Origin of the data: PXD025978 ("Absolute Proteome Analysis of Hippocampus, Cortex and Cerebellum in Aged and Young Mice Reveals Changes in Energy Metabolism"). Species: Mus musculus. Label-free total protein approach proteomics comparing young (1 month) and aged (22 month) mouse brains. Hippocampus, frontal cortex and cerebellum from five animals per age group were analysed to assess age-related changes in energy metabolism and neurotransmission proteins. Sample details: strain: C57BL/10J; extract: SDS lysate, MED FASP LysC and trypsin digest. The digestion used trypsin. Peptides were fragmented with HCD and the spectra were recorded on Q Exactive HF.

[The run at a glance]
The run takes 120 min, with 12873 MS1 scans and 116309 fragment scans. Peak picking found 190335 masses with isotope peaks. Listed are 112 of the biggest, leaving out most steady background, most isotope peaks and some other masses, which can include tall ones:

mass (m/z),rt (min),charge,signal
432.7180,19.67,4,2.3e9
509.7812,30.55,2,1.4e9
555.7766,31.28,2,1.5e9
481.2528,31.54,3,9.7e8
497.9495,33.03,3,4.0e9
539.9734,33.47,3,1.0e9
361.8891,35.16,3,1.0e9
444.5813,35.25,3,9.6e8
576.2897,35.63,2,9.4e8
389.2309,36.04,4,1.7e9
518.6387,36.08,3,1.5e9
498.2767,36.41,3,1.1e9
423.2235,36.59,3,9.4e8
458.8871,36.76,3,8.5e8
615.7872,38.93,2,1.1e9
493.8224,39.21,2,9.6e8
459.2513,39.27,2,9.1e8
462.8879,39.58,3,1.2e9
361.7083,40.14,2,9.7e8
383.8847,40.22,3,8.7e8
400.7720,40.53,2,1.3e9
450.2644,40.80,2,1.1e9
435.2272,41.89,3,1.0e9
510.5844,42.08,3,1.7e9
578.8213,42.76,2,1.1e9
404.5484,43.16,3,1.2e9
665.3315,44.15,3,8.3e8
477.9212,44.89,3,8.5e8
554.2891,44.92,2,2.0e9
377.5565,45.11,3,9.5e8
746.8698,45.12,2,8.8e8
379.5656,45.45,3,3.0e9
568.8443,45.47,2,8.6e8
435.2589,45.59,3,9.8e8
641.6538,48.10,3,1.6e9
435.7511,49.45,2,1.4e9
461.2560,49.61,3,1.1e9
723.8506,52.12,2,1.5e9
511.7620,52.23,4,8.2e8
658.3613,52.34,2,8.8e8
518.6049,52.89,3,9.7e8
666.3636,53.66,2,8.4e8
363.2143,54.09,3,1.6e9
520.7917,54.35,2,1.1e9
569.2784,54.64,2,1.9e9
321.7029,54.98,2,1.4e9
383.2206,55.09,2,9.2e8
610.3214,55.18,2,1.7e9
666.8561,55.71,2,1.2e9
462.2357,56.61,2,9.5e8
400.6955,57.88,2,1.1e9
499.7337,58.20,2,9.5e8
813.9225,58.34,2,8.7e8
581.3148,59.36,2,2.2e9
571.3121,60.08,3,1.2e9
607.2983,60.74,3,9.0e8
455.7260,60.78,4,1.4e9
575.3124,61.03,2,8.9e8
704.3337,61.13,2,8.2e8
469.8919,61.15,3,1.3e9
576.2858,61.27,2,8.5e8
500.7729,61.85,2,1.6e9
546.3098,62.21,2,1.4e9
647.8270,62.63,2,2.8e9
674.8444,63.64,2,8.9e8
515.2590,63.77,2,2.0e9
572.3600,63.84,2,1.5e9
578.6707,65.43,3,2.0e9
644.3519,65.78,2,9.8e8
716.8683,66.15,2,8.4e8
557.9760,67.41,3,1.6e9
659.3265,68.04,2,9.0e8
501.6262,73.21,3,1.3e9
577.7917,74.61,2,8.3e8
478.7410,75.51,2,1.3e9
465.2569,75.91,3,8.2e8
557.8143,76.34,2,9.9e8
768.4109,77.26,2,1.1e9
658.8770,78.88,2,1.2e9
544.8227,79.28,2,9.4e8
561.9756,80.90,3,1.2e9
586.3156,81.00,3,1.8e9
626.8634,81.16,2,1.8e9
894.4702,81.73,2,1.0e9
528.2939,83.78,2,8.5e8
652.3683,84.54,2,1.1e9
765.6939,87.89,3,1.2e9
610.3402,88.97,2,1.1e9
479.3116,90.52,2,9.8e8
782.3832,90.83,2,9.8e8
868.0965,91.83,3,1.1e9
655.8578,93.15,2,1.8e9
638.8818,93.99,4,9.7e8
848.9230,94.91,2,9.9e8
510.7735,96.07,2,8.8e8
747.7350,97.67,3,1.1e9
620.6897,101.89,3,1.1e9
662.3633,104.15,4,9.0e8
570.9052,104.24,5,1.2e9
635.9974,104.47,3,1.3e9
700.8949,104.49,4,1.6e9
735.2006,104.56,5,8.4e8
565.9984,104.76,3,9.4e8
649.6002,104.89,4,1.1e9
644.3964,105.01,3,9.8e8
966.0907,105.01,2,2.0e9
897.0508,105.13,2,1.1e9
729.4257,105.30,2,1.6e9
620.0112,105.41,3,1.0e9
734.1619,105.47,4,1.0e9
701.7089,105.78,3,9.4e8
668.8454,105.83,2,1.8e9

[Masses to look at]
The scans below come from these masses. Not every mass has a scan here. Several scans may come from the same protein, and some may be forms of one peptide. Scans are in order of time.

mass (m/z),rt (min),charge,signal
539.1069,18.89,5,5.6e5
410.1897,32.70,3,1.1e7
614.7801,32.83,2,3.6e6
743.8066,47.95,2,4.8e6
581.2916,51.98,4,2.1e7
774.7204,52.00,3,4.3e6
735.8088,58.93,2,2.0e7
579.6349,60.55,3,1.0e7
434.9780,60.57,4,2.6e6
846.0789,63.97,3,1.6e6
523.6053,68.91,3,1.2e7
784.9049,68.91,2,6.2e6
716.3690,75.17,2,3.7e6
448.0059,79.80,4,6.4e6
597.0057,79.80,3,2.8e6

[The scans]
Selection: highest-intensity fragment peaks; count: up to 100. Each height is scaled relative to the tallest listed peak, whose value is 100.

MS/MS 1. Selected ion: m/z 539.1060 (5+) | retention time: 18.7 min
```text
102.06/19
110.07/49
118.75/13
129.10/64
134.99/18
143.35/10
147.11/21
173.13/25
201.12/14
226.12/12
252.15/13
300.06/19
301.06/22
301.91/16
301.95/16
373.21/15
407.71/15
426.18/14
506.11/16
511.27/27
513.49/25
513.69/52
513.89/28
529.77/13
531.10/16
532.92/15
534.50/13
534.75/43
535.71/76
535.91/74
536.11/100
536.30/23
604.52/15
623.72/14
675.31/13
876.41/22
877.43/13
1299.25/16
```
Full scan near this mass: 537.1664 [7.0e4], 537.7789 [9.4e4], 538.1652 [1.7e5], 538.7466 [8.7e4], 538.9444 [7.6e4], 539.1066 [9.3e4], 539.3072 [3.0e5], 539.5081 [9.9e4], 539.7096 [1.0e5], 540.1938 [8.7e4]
Marked peaks: -
Matches: not identified

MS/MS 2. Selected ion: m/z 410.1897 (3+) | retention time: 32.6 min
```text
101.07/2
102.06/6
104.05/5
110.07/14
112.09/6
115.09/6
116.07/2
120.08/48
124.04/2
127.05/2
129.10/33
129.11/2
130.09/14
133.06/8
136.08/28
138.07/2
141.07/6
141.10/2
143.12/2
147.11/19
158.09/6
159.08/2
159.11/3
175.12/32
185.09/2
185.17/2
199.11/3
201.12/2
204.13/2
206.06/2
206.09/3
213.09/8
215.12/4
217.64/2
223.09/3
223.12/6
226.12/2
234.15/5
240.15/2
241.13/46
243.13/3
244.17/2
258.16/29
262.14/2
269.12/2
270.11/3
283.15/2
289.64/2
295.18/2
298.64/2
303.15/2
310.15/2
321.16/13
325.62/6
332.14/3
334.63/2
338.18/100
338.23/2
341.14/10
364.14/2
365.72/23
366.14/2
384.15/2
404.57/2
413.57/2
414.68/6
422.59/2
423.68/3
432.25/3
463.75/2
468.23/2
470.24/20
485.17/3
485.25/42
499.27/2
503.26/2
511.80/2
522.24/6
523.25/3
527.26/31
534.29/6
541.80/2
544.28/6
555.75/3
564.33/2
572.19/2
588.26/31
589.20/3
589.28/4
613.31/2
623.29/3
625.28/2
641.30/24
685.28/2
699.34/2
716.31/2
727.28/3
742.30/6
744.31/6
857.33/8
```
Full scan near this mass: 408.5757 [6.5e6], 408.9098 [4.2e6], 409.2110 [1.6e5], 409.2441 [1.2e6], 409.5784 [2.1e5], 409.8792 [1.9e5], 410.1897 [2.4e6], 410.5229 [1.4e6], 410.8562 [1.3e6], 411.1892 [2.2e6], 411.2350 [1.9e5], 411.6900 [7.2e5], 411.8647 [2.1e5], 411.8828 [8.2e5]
Marked peaks:
ion	m/z
y1 +R	175.12
y2 +Y	338.18
y3 +F	485.25
y3++	243.13
y4 +C	588.26
b2 +TR	258.16
b4 +PD	470.24
b5 +G	527.26
b6 +N	641.30
b6++	321.16
b7 +C	744.31
y1-NH3	158.09
y3-NH3	468.23
y5-NH3	685.28
y6-NH3	742.30
y7-NH3	857.33
b2-H2O	240.15
b2-NH3	241.13
b6-H2O	623.29
b7-NH3	727.28
b7-NH3++	364.14
a5	499.27
a6	613.31
a7	716.31
int. PD-CO	185.09
int. PD	213.09
int. PDG	270.11
int. PDGN	384.15
immonium R-NH3	112.09
immonium F	120.08
immonium R	129.11
immonium Y	136.08
Matches:
  TRPDGNCFYR | 99%
Protein: Ubiquitin thioesterase OTUB1 (Otub1, Q7TQI3)

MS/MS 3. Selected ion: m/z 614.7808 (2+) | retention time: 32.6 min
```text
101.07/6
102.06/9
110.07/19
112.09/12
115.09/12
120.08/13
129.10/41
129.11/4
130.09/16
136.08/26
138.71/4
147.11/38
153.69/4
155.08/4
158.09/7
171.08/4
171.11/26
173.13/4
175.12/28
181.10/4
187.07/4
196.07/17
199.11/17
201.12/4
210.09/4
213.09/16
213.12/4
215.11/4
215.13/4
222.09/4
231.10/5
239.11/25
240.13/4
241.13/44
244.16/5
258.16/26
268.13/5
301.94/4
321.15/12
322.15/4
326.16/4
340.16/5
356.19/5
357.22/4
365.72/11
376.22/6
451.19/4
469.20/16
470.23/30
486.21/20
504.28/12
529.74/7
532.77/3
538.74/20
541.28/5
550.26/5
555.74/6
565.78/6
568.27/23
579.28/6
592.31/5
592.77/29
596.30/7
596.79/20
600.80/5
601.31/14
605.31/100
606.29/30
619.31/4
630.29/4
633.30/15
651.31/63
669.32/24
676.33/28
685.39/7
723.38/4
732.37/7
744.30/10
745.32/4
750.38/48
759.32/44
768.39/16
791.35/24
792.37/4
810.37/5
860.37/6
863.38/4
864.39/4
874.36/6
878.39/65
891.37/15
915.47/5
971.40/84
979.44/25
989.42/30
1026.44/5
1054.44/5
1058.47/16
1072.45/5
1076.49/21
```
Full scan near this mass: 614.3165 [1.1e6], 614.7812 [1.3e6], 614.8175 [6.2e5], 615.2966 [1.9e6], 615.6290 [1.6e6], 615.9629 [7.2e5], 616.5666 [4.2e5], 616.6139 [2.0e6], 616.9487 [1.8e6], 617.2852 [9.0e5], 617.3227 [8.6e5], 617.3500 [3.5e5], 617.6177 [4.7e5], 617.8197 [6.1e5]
The same neutral mass as scan 2, at another charge and at about the same time. Shared peaks include scan 2's b2, b4, b6++, b7 and y1.
Marked peaks:
ion	m/z
y1 +R	175.12
y6	759.32
y7 +D	874.36
y8 +P	971.40
y8++	486.21
b2 +TR	258.16
b4 +PD	470.23
b6++ +GN	321.15
b7 +C	744.30
b8 +F	891.37
b9 +Y	1054.44
y1-NH3	158.09
y9-NH3++	555.74
b2-NH3	241.13
a8	863.38
a9	1026.44
immonium R-NH3	112.09
immonium F	120.08
immonium R	129.11
immonium Y	136.08
Matches:
  TRPDGNCFYR | 99%
Protein: Ubiquitin thioesterase OTUB1 (Otub1, Q7TQI3)

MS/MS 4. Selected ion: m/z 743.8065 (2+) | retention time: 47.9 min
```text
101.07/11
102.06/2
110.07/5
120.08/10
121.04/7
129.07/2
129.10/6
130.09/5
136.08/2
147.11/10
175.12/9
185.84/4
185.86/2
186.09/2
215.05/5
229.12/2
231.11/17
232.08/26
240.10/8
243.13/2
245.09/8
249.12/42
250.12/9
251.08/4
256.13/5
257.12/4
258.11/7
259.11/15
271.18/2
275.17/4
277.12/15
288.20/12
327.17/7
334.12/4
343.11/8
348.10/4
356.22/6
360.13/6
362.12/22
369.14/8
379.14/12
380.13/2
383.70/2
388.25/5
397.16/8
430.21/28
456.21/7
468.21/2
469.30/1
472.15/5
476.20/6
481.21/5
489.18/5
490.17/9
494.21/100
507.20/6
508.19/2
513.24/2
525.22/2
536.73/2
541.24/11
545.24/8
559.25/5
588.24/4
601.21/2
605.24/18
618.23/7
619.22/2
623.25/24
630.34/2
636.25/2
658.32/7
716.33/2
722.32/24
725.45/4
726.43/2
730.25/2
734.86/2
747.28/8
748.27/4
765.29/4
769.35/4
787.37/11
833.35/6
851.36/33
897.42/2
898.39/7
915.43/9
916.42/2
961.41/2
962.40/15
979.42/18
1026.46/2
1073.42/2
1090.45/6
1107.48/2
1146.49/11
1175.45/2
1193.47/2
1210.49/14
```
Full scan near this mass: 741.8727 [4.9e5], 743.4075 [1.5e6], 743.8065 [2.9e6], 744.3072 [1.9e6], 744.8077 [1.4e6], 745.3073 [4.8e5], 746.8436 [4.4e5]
Marked peaks:
ion	m/z
y1 +K	147.11
y2 +C	250.12
y3 +M(+15.99)	397.16
y4 +P	494.21
y5 +E	623.25
y6 +V	722.32
y7 +E	851.36
y8 +Q	979.42
y9 +Q	1107.48
y10 +C	1210.49
b2 +EF	277.12
b3 +C	380.13
b4 +Q	508.19
b5 +Q	636.25
b6 +E	765.29
b9 +VEP	1090.45
y1-H2O	129.10
y1-NH3	130.09
y4-CH4SO	430.21
y4-H2O	476.20
y5-CH4SO	559.25
y5-H2O	605.24
y6-CH4SO	658.32
y7-CH4SO	787.37
y7-H2O	833.35
y8-CH4SO	915.43
y8-H2O	961.41
y8-NH3	962.40
y8-H2O++	481.21
y9-H2O++	545.24
y10-CH4SO	1146.49
y10-NH3	1193.47
b2-H2O	259.11
b3-H2O	362.12
b4-H2O	490.17
b5-H2O	618.23
b5-NH3	619.22
b6-H2O	747.28
b6-NH3	748.27
b9-NH3	1073.42
a1	102.06
a2	249.12
int. EV	229.12
int. CQ	232.08
int. QE-H2O	240.10
int. PM(+15.99)	245.09
int. FC	251.08
int. QQ	257.12
int. QE	258.11
int. PM(+15.99)C	348.10
int. CQQ	360.13
int. FCQ	379.14
int. CQQE	489.18
int. FCQQ	507.20
immonium Q	101.07
immonium F	120.08
Matches:
  EFCQQEVEPM(+15.99)CK | 99%
Protein: Ubiquitin thioesterase OTUB1 (Otub1, Q7TQI3)

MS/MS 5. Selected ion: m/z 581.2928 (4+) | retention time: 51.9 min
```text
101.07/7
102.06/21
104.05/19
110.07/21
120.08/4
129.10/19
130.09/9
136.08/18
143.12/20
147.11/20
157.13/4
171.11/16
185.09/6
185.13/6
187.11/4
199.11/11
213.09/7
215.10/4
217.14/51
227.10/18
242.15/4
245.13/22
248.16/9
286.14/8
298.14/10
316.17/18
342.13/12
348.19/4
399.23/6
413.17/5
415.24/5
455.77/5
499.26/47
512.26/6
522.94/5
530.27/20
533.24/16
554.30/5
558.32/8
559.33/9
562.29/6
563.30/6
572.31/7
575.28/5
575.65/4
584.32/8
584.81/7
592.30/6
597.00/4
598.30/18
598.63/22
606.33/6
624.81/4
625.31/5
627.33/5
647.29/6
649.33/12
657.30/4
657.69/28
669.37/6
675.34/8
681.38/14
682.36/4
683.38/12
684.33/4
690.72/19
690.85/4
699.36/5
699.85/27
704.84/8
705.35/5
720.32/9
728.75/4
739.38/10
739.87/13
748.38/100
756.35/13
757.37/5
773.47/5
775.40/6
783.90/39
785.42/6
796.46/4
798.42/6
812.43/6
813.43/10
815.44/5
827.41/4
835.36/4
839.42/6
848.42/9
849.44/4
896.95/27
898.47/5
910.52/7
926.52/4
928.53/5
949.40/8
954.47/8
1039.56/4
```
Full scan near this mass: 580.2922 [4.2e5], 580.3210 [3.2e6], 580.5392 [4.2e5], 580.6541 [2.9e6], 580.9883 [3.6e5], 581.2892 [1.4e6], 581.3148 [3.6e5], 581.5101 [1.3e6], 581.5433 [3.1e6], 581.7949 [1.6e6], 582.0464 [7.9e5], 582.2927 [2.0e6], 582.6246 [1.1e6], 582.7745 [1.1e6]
Marked peaks:
ion	m/z
y1 +K	147.11
y2 +T	248.16
y7	773.47
y8 +H	910.52
y8++	455.77
y9 +E	1039.56
y10++ +E	584.81
y11++ +E	649.33
y12++ +T	699.85
y13++ +P	748.38
y13+++	499.26
y14++ +A	783.90
y14+++	522.94
y15++ +E	848.42
y16++ +P	896.95
y16+++	598.30
y17++ +D	954.47
b2 +ML	245.13
b3 +A	316.17
b4 +V	415.24
b5 +D	530.27
b6 +P	627.33
b7 +E	756.35
b8 +A	827.41
y1-H2O	129.10
y1-NH3	130.09
y12-H2O++	690.85
y13-H2O++	739.38
y13-NH3++	739.87
y14-NH3++	775.40
y15-H2O++	839.42
b5-H2O	512.26
a2	217.14
int. AV-CO	143.12
int. LA-CO	157.13
int. AV	171.11
int. DP-CO	185.09
int. LA	185.13
int. VD-CO	187.11
int. PT	199.11
int. DP	213.09
int. VD	215.10
int. PE	227.10
int. AVD	286.14
int. PEA	298.14
int. DPE	342.13
int. LAVD	399.23
immonium Q	101.07
immonium E	102.06
immonium M	104.05
immonium H	110.07
y16+++ M+1	598.63
Matches:
  MLAVDPEAPTEEEHAQRAVTK | 99%
Protein: Inositol-trisphosphate 3-kinase A (Itpka, Q8R071)

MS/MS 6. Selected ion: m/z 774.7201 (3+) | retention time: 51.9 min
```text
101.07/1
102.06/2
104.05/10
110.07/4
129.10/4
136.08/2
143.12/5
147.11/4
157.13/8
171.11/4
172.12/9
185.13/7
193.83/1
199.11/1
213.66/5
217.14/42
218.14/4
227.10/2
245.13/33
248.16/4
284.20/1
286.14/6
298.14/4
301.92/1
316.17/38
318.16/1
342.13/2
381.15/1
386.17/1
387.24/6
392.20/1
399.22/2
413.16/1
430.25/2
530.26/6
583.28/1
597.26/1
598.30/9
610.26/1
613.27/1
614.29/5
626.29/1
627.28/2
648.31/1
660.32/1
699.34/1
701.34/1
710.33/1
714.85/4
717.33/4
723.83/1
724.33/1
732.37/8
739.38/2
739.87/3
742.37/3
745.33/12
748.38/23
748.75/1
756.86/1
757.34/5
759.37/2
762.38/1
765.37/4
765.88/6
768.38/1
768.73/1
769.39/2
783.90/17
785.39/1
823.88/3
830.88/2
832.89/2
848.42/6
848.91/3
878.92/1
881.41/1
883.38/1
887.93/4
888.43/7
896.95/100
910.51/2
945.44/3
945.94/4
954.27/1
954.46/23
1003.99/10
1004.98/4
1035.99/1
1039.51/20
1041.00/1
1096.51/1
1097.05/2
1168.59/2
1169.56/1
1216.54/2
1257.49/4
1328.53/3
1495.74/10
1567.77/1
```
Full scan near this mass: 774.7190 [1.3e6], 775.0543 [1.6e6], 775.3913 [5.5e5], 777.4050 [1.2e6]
The same neutral mass as scan 5, at another charge and at about the same time. Shared peaks include scan 5's b5, y1, y2, y13++, y14++, y15++, y16++ and y17++.
Marked peaks:
ion	m/z
y1 +K	147.11
y2 +T	248.16
y13	1495.74
y13++	748.38
y14++ +A	783.90
y15++ +E	848.42
y16++ +P	896.95
y17++ +D	954.46
y18++ +V	1003.99
y19++ +A	1039.51
b2 +ML	245.13
b3 +A	316.17
b5 +VD	530.26
y1-H2O	129.10
y13-H2O++	739.38
y13-NH3++	739.87
y16-H2O++	887.93
y16-NH3++	888.43
y17-H2O++	945.44
y17-NH3++	945.94
a2	217.14
prec-H2O+++	768.73
int. AV-CO	143.12
int. LA-CO	157.13
int. AV	171.11
int. LA	185.13
int. PT	199.11
int. PE	227.10
int. LAV	284.20
int. AVD	286.14
int. PEA	298.14
int. DPE	342.13
int. LAVD	399.22
immonium Q	101.07
immonium E	102.06
immonium M	104.05
immonium H	110.07
a2 M+1	218.14
Matches:
  MLAVDPEAPTEEEHAQRAVTK | 99%
Protein: Inositol-trisphosphate 3-kinase A (Itpka, Q8R071)

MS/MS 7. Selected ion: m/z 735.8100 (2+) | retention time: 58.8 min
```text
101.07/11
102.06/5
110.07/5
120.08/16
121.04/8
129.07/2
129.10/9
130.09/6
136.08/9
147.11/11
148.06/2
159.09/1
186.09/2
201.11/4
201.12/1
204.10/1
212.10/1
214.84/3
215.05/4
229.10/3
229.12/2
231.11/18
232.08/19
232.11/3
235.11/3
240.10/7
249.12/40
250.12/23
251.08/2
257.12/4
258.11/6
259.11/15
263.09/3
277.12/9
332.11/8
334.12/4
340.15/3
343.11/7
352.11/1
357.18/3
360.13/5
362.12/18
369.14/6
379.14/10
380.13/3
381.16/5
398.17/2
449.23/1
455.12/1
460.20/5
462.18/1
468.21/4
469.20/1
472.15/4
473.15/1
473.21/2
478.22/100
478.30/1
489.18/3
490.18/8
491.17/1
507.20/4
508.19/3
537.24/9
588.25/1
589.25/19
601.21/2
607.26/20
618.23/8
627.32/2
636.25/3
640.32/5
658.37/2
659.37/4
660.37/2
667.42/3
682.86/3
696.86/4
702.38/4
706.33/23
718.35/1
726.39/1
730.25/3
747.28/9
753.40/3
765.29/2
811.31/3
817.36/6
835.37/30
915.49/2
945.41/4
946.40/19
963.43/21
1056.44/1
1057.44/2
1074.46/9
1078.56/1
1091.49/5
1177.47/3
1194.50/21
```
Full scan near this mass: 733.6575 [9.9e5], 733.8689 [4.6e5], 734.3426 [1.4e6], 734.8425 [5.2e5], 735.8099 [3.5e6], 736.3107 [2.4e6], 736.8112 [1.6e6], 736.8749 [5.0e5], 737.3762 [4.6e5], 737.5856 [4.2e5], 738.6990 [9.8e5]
Compared with scan 4, this peptide measures about 15.99 Da lighter. Recurring here: that scan's b2, b3, b4, b5, b6, y1 and y2. Shifted by that mass: scan 4's y3 to 381.16, y4 to 478.22, y5 to 607.26, y6 to 706.33, y7 to 835.37.
Marked peaks:
ion	m/z
y1 +K	147.11
y2 +C	250.12
y3 +M	381.16
y4 +P	478.22
y5 +E	607.26
y6 +V	706.33
y7 +E	835.37
y8 +Q	963.43
y9 +Q	1091.49
y10 +C	1194.50
b2 +EF	277.12
b3 +C	380.13
b4 +Q	508.19
b5 +Q	636.25
b6 +E	765.29
y1-H2O	129.10
y1-NH3	130.09
y2-H2O	232.11
y4-H2O	460.20
y5-H2O	589.25
y7-H2O	817.36
y8-H2O	945.41
y8-NH3	946.40
y8-H2O++	473.21
y9-NH3	1074.46
y9-H2O++	537.24
y10-NH3	1177.47
b2-H2O	259.11
b3-H2O	362.12
b4-H2O	490.18
b6-H2O	747.28
a1	102.06
a2	249.12
int. PM-CO	201.11
int. EV-CO	201.12
int. PM	229.10
int. EV	229.12
int. CQ	232.08
int. QE-H2O	240.10
int. FC	251.08
int. QQ	257.12
int. QE	258.11
int. PMC	332.11
int. QEV	357.18
int. CQQ	360.13
int. FCQ	379.14
int. CQQE	489.18
int. FCQQ	507.20
immonium Q	101.07
immonium F	120.08
Matches:
  EFCQQEVEPMCK | 99%
Protein: Ubiquitin thioesterase OTUB1 (Otub1, Q7TQI3)

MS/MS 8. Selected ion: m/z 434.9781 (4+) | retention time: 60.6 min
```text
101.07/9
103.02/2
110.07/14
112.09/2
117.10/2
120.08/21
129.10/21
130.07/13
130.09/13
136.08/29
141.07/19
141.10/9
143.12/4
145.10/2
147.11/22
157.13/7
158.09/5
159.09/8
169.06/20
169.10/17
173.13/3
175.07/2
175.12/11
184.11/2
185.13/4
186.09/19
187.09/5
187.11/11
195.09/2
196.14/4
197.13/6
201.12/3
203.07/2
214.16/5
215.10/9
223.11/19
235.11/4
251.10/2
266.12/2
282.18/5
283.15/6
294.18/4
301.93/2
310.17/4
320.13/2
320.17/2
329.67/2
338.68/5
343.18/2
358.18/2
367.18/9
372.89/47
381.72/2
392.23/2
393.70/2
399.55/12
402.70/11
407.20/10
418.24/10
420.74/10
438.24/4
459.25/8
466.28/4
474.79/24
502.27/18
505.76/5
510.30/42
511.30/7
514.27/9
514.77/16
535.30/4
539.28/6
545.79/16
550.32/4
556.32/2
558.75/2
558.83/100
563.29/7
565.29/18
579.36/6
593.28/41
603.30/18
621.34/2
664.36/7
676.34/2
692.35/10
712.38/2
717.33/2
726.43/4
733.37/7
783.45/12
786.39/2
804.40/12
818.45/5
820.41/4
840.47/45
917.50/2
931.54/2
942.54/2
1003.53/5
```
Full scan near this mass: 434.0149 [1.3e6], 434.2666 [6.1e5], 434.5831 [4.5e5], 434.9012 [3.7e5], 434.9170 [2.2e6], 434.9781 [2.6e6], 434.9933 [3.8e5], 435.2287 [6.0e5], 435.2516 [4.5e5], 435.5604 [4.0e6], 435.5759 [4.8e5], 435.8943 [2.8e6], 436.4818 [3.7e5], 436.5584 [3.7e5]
Marked peaks:
ion	m/z
y1 +K	147.11
y2 +F	294.18
y4 +GS	438.24
y5 +T	539.28
y6 +H	676.34
y6++	338.68
y7 +G	733.37
y7++	367.18
y8 +A	804.40
y8++	402.70
y9 +L	917.50
y9++	459.25
b2 +RY	320.17
b3 +S	407.20
b4 +W	593.28
b5 +V	692.35
b6 +Q	820.41
y1-H2O	129.10
y1-NH3	130.09
y6-H2O++	329.67
y7-H2O++	358.18
y8-H2O	786.39
y8-H2O++	393.70
y10-H2O++	514.27
y10-NH3++	514.77
a4	565.29
immonium Q	101.07
immonium H	110.07
immonium R-NH3	112.09
immonium F	120.08
immonium Y	136.08
immonium W	159.09
Matches:
  RYSWVQLAGHTGSFK | 99%
Protein: Inositol-trisphosphate 3-kinase A (Itpka, Q8R071)
Apparently also in the isolation window: VDSYGGFLRYK/3 at m/z 435.56, with b2 215.10, y3 466.28, y4 579.36, y5 726.43, y6 783.45, y7 840.47, y8 1003.53

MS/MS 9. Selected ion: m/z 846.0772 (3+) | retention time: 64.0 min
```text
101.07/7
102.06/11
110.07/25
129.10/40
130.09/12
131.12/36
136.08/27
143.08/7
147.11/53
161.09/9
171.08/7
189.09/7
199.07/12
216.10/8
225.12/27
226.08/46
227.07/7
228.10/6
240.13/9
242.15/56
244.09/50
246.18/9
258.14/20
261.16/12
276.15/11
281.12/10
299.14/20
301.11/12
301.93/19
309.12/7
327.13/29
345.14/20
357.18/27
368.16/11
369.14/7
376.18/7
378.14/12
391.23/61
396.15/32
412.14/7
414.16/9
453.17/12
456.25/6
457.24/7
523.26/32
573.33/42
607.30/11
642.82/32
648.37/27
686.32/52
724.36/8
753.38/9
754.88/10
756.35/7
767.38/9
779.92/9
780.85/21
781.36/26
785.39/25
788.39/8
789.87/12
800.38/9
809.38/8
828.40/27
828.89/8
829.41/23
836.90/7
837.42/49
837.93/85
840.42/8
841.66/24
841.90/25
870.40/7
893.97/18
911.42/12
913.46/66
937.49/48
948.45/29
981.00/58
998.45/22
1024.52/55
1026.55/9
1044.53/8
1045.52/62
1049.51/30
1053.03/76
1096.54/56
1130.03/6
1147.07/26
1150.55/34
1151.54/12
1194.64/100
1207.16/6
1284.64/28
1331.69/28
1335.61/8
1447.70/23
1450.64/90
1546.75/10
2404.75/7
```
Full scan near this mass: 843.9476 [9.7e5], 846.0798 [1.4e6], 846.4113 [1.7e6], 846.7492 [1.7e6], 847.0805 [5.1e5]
Marked peaks:
ion	m/z
y1 +K	147.11
y2 +E	276.15
y5 +PTV	573.33
y8 +PNE	913.46
y8++	457.24
y9 +L	1026.55
y11 +PA	1194.64
y12 +H	1331.69
y14++ +QV	779.92
y15++ +D	837.42
y16++ +L	893.97
y17++ +S	937.49
y18++ +S	981.00
y19++ +S	1024.52
y20++ +G	1053.03
y21++ +S	1096.54
y22++ +T	1147.07
b2 +EN	244.09
b3 +T	345.14
y1-H2O	129.10
y1-NH3	130.09
y2-H2O	258.14
y20-NH3++	1044.53
b2-H2O	226.08
b2-NH3	227.07
b3-H2O	327.13
b4-H2O	414.16
a1	102.06
a2	216.10
int. TS-CO	161.09
int. TS-H2O	171.08
int. TS	189.09
int. LDQ	357.18
immonium Q	101.07
immonium H	110.07
y15++ M+1	837.93
Matches:
  ENTSGSSSLDQVHPALPNEPTVEK | 99%
Protein: E3 ubiquitin-protein ligase Praja-2 (Pja2, Q80U04)

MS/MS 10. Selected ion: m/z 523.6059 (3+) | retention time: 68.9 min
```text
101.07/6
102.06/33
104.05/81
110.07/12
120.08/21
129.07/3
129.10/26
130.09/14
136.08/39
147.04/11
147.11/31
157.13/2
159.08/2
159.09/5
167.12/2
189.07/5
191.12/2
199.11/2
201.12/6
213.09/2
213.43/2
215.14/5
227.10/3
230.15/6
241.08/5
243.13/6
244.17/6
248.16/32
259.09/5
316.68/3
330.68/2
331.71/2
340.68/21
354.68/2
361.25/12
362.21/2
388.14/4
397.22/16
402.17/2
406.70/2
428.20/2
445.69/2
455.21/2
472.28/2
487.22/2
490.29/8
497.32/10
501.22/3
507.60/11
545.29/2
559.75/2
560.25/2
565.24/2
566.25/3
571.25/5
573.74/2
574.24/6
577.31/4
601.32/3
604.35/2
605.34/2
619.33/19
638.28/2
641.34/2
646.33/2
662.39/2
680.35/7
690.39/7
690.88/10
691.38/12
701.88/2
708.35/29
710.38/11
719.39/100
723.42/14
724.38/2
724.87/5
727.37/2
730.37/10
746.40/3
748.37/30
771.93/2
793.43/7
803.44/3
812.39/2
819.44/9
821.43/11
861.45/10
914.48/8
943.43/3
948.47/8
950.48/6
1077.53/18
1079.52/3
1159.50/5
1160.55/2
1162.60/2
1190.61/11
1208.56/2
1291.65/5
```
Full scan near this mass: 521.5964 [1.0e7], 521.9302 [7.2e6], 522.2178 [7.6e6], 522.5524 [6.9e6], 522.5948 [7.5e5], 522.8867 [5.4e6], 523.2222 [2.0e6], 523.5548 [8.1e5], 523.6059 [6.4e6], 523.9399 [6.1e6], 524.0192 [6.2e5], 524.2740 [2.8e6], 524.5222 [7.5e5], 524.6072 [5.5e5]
Marked peaks:
ion	m/z
y1 +K	147.11
y2 +T	248.16
y3 +L	361.25
y4 +E	490.29
y5 +E	619.33
y6 +E	748.37
y10++	641.34
y11++ +V	690.88
y12++ +G	719.39
b2 +MG	189.07
b5 +VRT	545.29
b6 +Y	708.35
b6++	354.68
b7 +L	821.43
b8 +E	950.48
b9 +E	1079.52
b10 +E	1208.56
y1-H2O	129.10
y1-NH3	130.09
y2-H2O	230.15
y4-H2O	472.28
y5-H2O	601.32
y6-H2O	730.37
y12-H2O++	710.38
a6	680.35
int. LT	215.14
int. EE-H2O	241.08
int. LE	243.13
int. EE	259.09
int. EEE	388.14
int. LEEE	501.22
immonium E	102.06
immonium M	104.05
immonium Y	136.08
Matches:
  MGVRTYLEEELTK | 99%
Protein: Inositol-trisphosphate 3-kinase A (Itpka, Q8R071)

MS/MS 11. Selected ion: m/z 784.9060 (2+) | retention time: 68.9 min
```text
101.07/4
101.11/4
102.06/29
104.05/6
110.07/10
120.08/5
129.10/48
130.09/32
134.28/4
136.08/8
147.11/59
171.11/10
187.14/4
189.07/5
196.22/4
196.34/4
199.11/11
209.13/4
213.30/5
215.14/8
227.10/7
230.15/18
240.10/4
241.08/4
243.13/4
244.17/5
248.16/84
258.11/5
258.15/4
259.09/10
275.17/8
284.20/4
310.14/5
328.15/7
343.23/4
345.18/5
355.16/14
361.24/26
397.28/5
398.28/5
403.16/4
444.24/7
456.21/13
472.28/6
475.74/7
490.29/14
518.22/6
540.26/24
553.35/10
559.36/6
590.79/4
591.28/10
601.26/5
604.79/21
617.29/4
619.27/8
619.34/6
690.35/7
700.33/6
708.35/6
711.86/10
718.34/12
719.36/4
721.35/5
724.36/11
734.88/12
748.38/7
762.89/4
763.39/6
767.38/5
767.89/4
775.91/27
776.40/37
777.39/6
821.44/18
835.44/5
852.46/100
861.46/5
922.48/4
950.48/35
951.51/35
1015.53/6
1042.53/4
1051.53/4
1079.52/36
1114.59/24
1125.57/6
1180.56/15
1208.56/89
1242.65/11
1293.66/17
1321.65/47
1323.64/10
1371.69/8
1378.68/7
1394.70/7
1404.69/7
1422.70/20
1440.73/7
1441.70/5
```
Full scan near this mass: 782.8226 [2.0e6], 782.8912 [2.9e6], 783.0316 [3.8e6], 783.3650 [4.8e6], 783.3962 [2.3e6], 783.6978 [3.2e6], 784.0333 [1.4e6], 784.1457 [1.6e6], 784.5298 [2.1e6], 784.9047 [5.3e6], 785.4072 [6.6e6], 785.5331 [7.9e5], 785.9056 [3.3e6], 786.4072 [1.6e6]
The same neutral mass as scan 10, in a different charge state and at about the same time. Shared peaks include scan 10's b8, b9, b10, y1, y2, y3, y4 and y6.
Marked peaks:
ion	m/z
y1 +K	147.11
y2 +T	248.16
y3 +L	361.24
y4 +E	490.29
y6 +EE	748.38
y7 +L	861.46
y9 +TY	1125.57
b2 +MG	189.07
b4 +VR	444.24
b6 +TY	708.35
b7 +L	821.44
b8 +E	950.48
b8++	475.74
b9 +E	1079.52
b9++	540.26
b10 +E	1208.56
b10++	604.79
b11 +L	1321.65
b12 +T	1422.70
b12++	711.86
y1-H2O	129.10
y1-NH3	130.09
y2-H2O	230.15
y3-H2O	343.23
y4-H2O	472.28
b12-H2O	1404.69
a8	922.48
a9	1051.53
a10	1180.56
a11	1293.66
a12	1394.70
int. LT-CO	187.14
int. LT	215.14
int. EE-H2O	241.08
int. LE	243.13
int. EE	259.09
immonium K	101.11
immonium E	102.06
immonium M	104.05
immonium Y	136.08
Matches:
  MGVRTYLEEELTK | 99%
Protein: Inositol-trisphosphate 3-kinase A (Itpka, Q8R071)

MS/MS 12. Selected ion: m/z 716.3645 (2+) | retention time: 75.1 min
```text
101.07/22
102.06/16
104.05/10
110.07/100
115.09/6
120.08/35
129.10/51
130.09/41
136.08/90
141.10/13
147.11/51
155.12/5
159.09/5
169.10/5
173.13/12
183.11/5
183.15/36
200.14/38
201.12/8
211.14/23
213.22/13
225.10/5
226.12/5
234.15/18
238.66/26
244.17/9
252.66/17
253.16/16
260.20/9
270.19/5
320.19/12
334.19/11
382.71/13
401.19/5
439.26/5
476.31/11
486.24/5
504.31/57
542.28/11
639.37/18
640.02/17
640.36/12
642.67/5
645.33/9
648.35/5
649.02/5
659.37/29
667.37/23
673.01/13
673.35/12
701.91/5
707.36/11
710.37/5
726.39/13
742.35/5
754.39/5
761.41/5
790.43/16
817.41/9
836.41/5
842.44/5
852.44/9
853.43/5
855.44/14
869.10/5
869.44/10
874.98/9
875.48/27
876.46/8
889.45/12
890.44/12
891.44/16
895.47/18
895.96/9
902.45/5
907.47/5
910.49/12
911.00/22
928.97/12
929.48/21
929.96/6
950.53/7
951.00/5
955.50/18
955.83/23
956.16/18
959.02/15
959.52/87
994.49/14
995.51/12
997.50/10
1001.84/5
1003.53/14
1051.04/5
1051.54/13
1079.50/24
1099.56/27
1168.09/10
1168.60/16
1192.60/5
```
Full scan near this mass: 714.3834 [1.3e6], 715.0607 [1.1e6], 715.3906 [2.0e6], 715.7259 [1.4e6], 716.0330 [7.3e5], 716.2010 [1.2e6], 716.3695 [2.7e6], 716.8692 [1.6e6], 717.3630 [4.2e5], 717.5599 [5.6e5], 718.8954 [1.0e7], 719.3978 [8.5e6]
Marked peaks:
ion	m/z
y1 +K	147.11
y2 +S	234.15
y7	761.41
y8 +E	890.44
y9 +L	1003.53
b5	542.28
b7 +EA	742.35
b8 +L	855.44
y1-H2O	129.10
y1-NH3	130.09
y6-NH3	673.35
prec-H2O++	707.36
immonium E	102.06
immonium H	110.07
immonium F	120.08
Matches:
  GFSHLEALLDDSK | 70%
Protein: Ubiquitin thioesterase OTUB1 (Otub1, Q7TQI3), if the peptide is right

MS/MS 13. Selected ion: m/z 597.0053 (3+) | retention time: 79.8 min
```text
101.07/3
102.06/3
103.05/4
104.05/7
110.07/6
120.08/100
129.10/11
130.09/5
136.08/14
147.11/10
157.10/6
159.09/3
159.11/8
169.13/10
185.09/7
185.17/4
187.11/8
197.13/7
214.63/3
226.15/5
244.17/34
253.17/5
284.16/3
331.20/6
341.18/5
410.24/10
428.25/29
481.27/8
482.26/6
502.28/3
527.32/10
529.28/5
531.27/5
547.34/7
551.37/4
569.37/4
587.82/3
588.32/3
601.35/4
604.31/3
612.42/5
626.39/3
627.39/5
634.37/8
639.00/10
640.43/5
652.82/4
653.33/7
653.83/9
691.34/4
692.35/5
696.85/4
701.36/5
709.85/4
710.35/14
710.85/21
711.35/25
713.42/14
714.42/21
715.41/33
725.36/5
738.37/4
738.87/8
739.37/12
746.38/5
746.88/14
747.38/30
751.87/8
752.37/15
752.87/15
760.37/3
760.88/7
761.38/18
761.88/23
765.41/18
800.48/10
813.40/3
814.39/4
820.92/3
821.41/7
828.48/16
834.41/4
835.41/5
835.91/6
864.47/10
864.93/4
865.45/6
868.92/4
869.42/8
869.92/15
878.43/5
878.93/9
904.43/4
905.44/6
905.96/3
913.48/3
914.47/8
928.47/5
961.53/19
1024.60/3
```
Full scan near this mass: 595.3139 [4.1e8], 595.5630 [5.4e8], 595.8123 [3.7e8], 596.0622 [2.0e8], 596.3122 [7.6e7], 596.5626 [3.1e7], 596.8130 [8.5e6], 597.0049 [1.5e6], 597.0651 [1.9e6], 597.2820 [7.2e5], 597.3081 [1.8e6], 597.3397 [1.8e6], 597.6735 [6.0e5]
Marked peaks:
ion	m/z
y1 +K	147.11
y4 +PFR	547.34
y5 +S	634.37
y6 +M	765.41
y7 +V	864.47
y8 +P	961.53
y8++	481.27
b4	502.28
b5 +V	601.35
b7 +NL	828.48
b9 +PV	1024.60
y1-H2O	129.10
y1-NH3	130.09
b2-NH3	253.17
a7	800.48
immonium M	104.05
immonium F	120.08
Matches:
  IRTMVNLPVMSPFRK | 99%
Protein: Inositol-trisphosphate 3-kinase A (Itpka, Q8R071)

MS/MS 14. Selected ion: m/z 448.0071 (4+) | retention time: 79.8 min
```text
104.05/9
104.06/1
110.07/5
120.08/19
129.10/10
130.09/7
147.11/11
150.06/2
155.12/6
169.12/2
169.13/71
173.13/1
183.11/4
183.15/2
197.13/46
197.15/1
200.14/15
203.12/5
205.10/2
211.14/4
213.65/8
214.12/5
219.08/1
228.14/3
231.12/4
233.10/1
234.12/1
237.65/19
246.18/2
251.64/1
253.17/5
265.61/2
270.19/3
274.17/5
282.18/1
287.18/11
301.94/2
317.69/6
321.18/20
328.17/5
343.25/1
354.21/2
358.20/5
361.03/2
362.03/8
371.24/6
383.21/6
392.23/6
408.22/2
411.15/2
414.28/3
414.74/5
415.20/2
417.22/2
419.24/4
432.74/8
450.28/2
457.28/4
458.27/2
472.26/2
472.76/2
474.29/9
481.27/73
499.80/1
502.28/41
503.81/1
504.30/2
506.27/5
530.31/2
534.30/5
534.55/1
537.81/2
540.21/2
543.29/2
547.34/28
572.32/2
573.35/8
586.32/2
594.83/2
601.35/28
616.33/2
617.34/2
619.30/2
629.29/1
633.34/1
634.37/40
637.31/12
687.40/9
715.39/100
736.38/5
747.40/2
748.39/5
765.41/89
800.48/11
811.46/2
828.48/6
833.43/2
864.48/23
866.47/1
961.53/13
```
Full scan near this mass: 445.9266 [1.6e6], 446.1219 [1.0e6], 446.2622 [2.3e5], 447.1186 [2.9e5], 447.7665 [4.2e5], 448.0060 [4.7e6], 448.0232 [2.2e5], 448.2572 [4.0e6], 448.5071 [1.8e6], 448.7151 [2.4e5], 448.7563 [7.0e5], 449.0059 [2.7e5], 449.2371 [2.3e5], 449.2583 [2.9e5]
The same neutral mass as scan 13, in a different charge state and at about the same time. Recurring here: scan 13's b7, y1, y4, y5, y6, y7, y8 and y8++.
Marked peaks:
ion	m/z
y1 +K	147.11
y3 +FR	450.28
y4 +P	547.34
y4++	274.17
y5 +S	634.37
y5++	317.69
y6 +M	765.41
y6++	383.21
y7 +V	864.48
y7++	432.74
y8 +P	961.53
y8++	481.27
y8+++	321.18
y9++ +L	537.81
y10++ +N	594.83
b2 +IR	270.19
b3 +T	371.24
b4 +M	502.28
b4++	251.64
b5 +V	601.35
b6 +N	715.39
b6++	358.20
b7 +L	828.48
b7++	414.74
y1-H2O	129.10
y1-NH3	130.09
y4-NH3	530.31
y5-NH3	617.34
y6-H2O	747.40
y8-H2O++	472.26
y10-NH3++	586.32
b2-NH3	253.17
b3-NH3	354.21
b7-NH3	811.46
a3	343.25
a4	474.29
a5	573.35
a6	687.40
a7	800.48
int. PV-CO	169.13
int. LP-CO	183.15
int. PV	197.13
int. NL-CO	200.14
int. MV-CO	203.12
int. TM-CO	205.10
int. LP	211.14
int. VN	214.12
int. MS	219.08
int. NL	228.14
int. MV	231.12
int. TM	233.10
int. PVM	328.17
int. PVMS	415.20
immonium M	104.05
immonium F	120.08
y8-H2O++ M+1	472.76
Matches:
  IRTMVNLPVMSPFRK | 99%
Protein: Inositol-trisphosphate 3-kinase A (Itpka, Q8R071)

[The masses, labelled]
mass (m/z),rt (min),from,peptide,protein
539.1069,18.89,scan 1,unknown,-
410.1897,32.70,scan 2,TRPDGNCFYR,Otub1
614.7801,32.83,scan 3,TRPDGNCFYR,Otub1
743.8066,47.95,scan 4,EFCQQEVEPM(+15.99)CK,Otub1
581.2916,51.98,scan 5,MLAVDPEAPTEEEHAQRAVTK,Itpka
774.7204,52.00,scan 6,MLAVDPEAPTEEEHAQRAVTK,Itpka
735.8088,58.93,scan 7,EFCQQEVEPMCK,Otub1
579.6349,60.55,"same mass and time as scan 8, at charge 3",RYSWVQLAGHTGSFK,Itpka
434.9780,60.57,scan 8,RYSWVQLAGHTGSFK,Itpka
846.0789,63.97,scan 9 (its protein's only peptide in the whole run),ENTSGSSSLDQVHPALPNEPTVEK,Pja2 (rests on one peptide)
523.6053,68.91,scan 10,MGVRTYLEEELTK,Itpka
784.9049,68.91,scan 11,MGVRTYLEEELTK,Itpka
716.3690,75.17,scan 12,GFSHLEALLDDSK (uncertain),"Otub1, if the peptide is right"
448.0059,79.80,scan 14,IRTMVNLPVMSPFRK,Itpka
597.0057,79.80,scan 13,IRTMVNLPVMSPFRK,Itpka

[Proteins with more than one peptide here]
- Scans 2, 3, 4 and 7: 2 peptides of Ubiquitin thioesterase OTUB1 (Otub1, Q7TQI3). These scans cover residues 85-94 and 202-213 of its 271 residues. Scan 12 may belong here too.
- Scans 5, 6, 8, 10, 11, 13 and 14: 4 peptides of Inositol-trisphosphate 3-kinase A (Itpka, Q8R071). These scans cover residues 168-197, 263-275 and 290-310 of its 459 residues.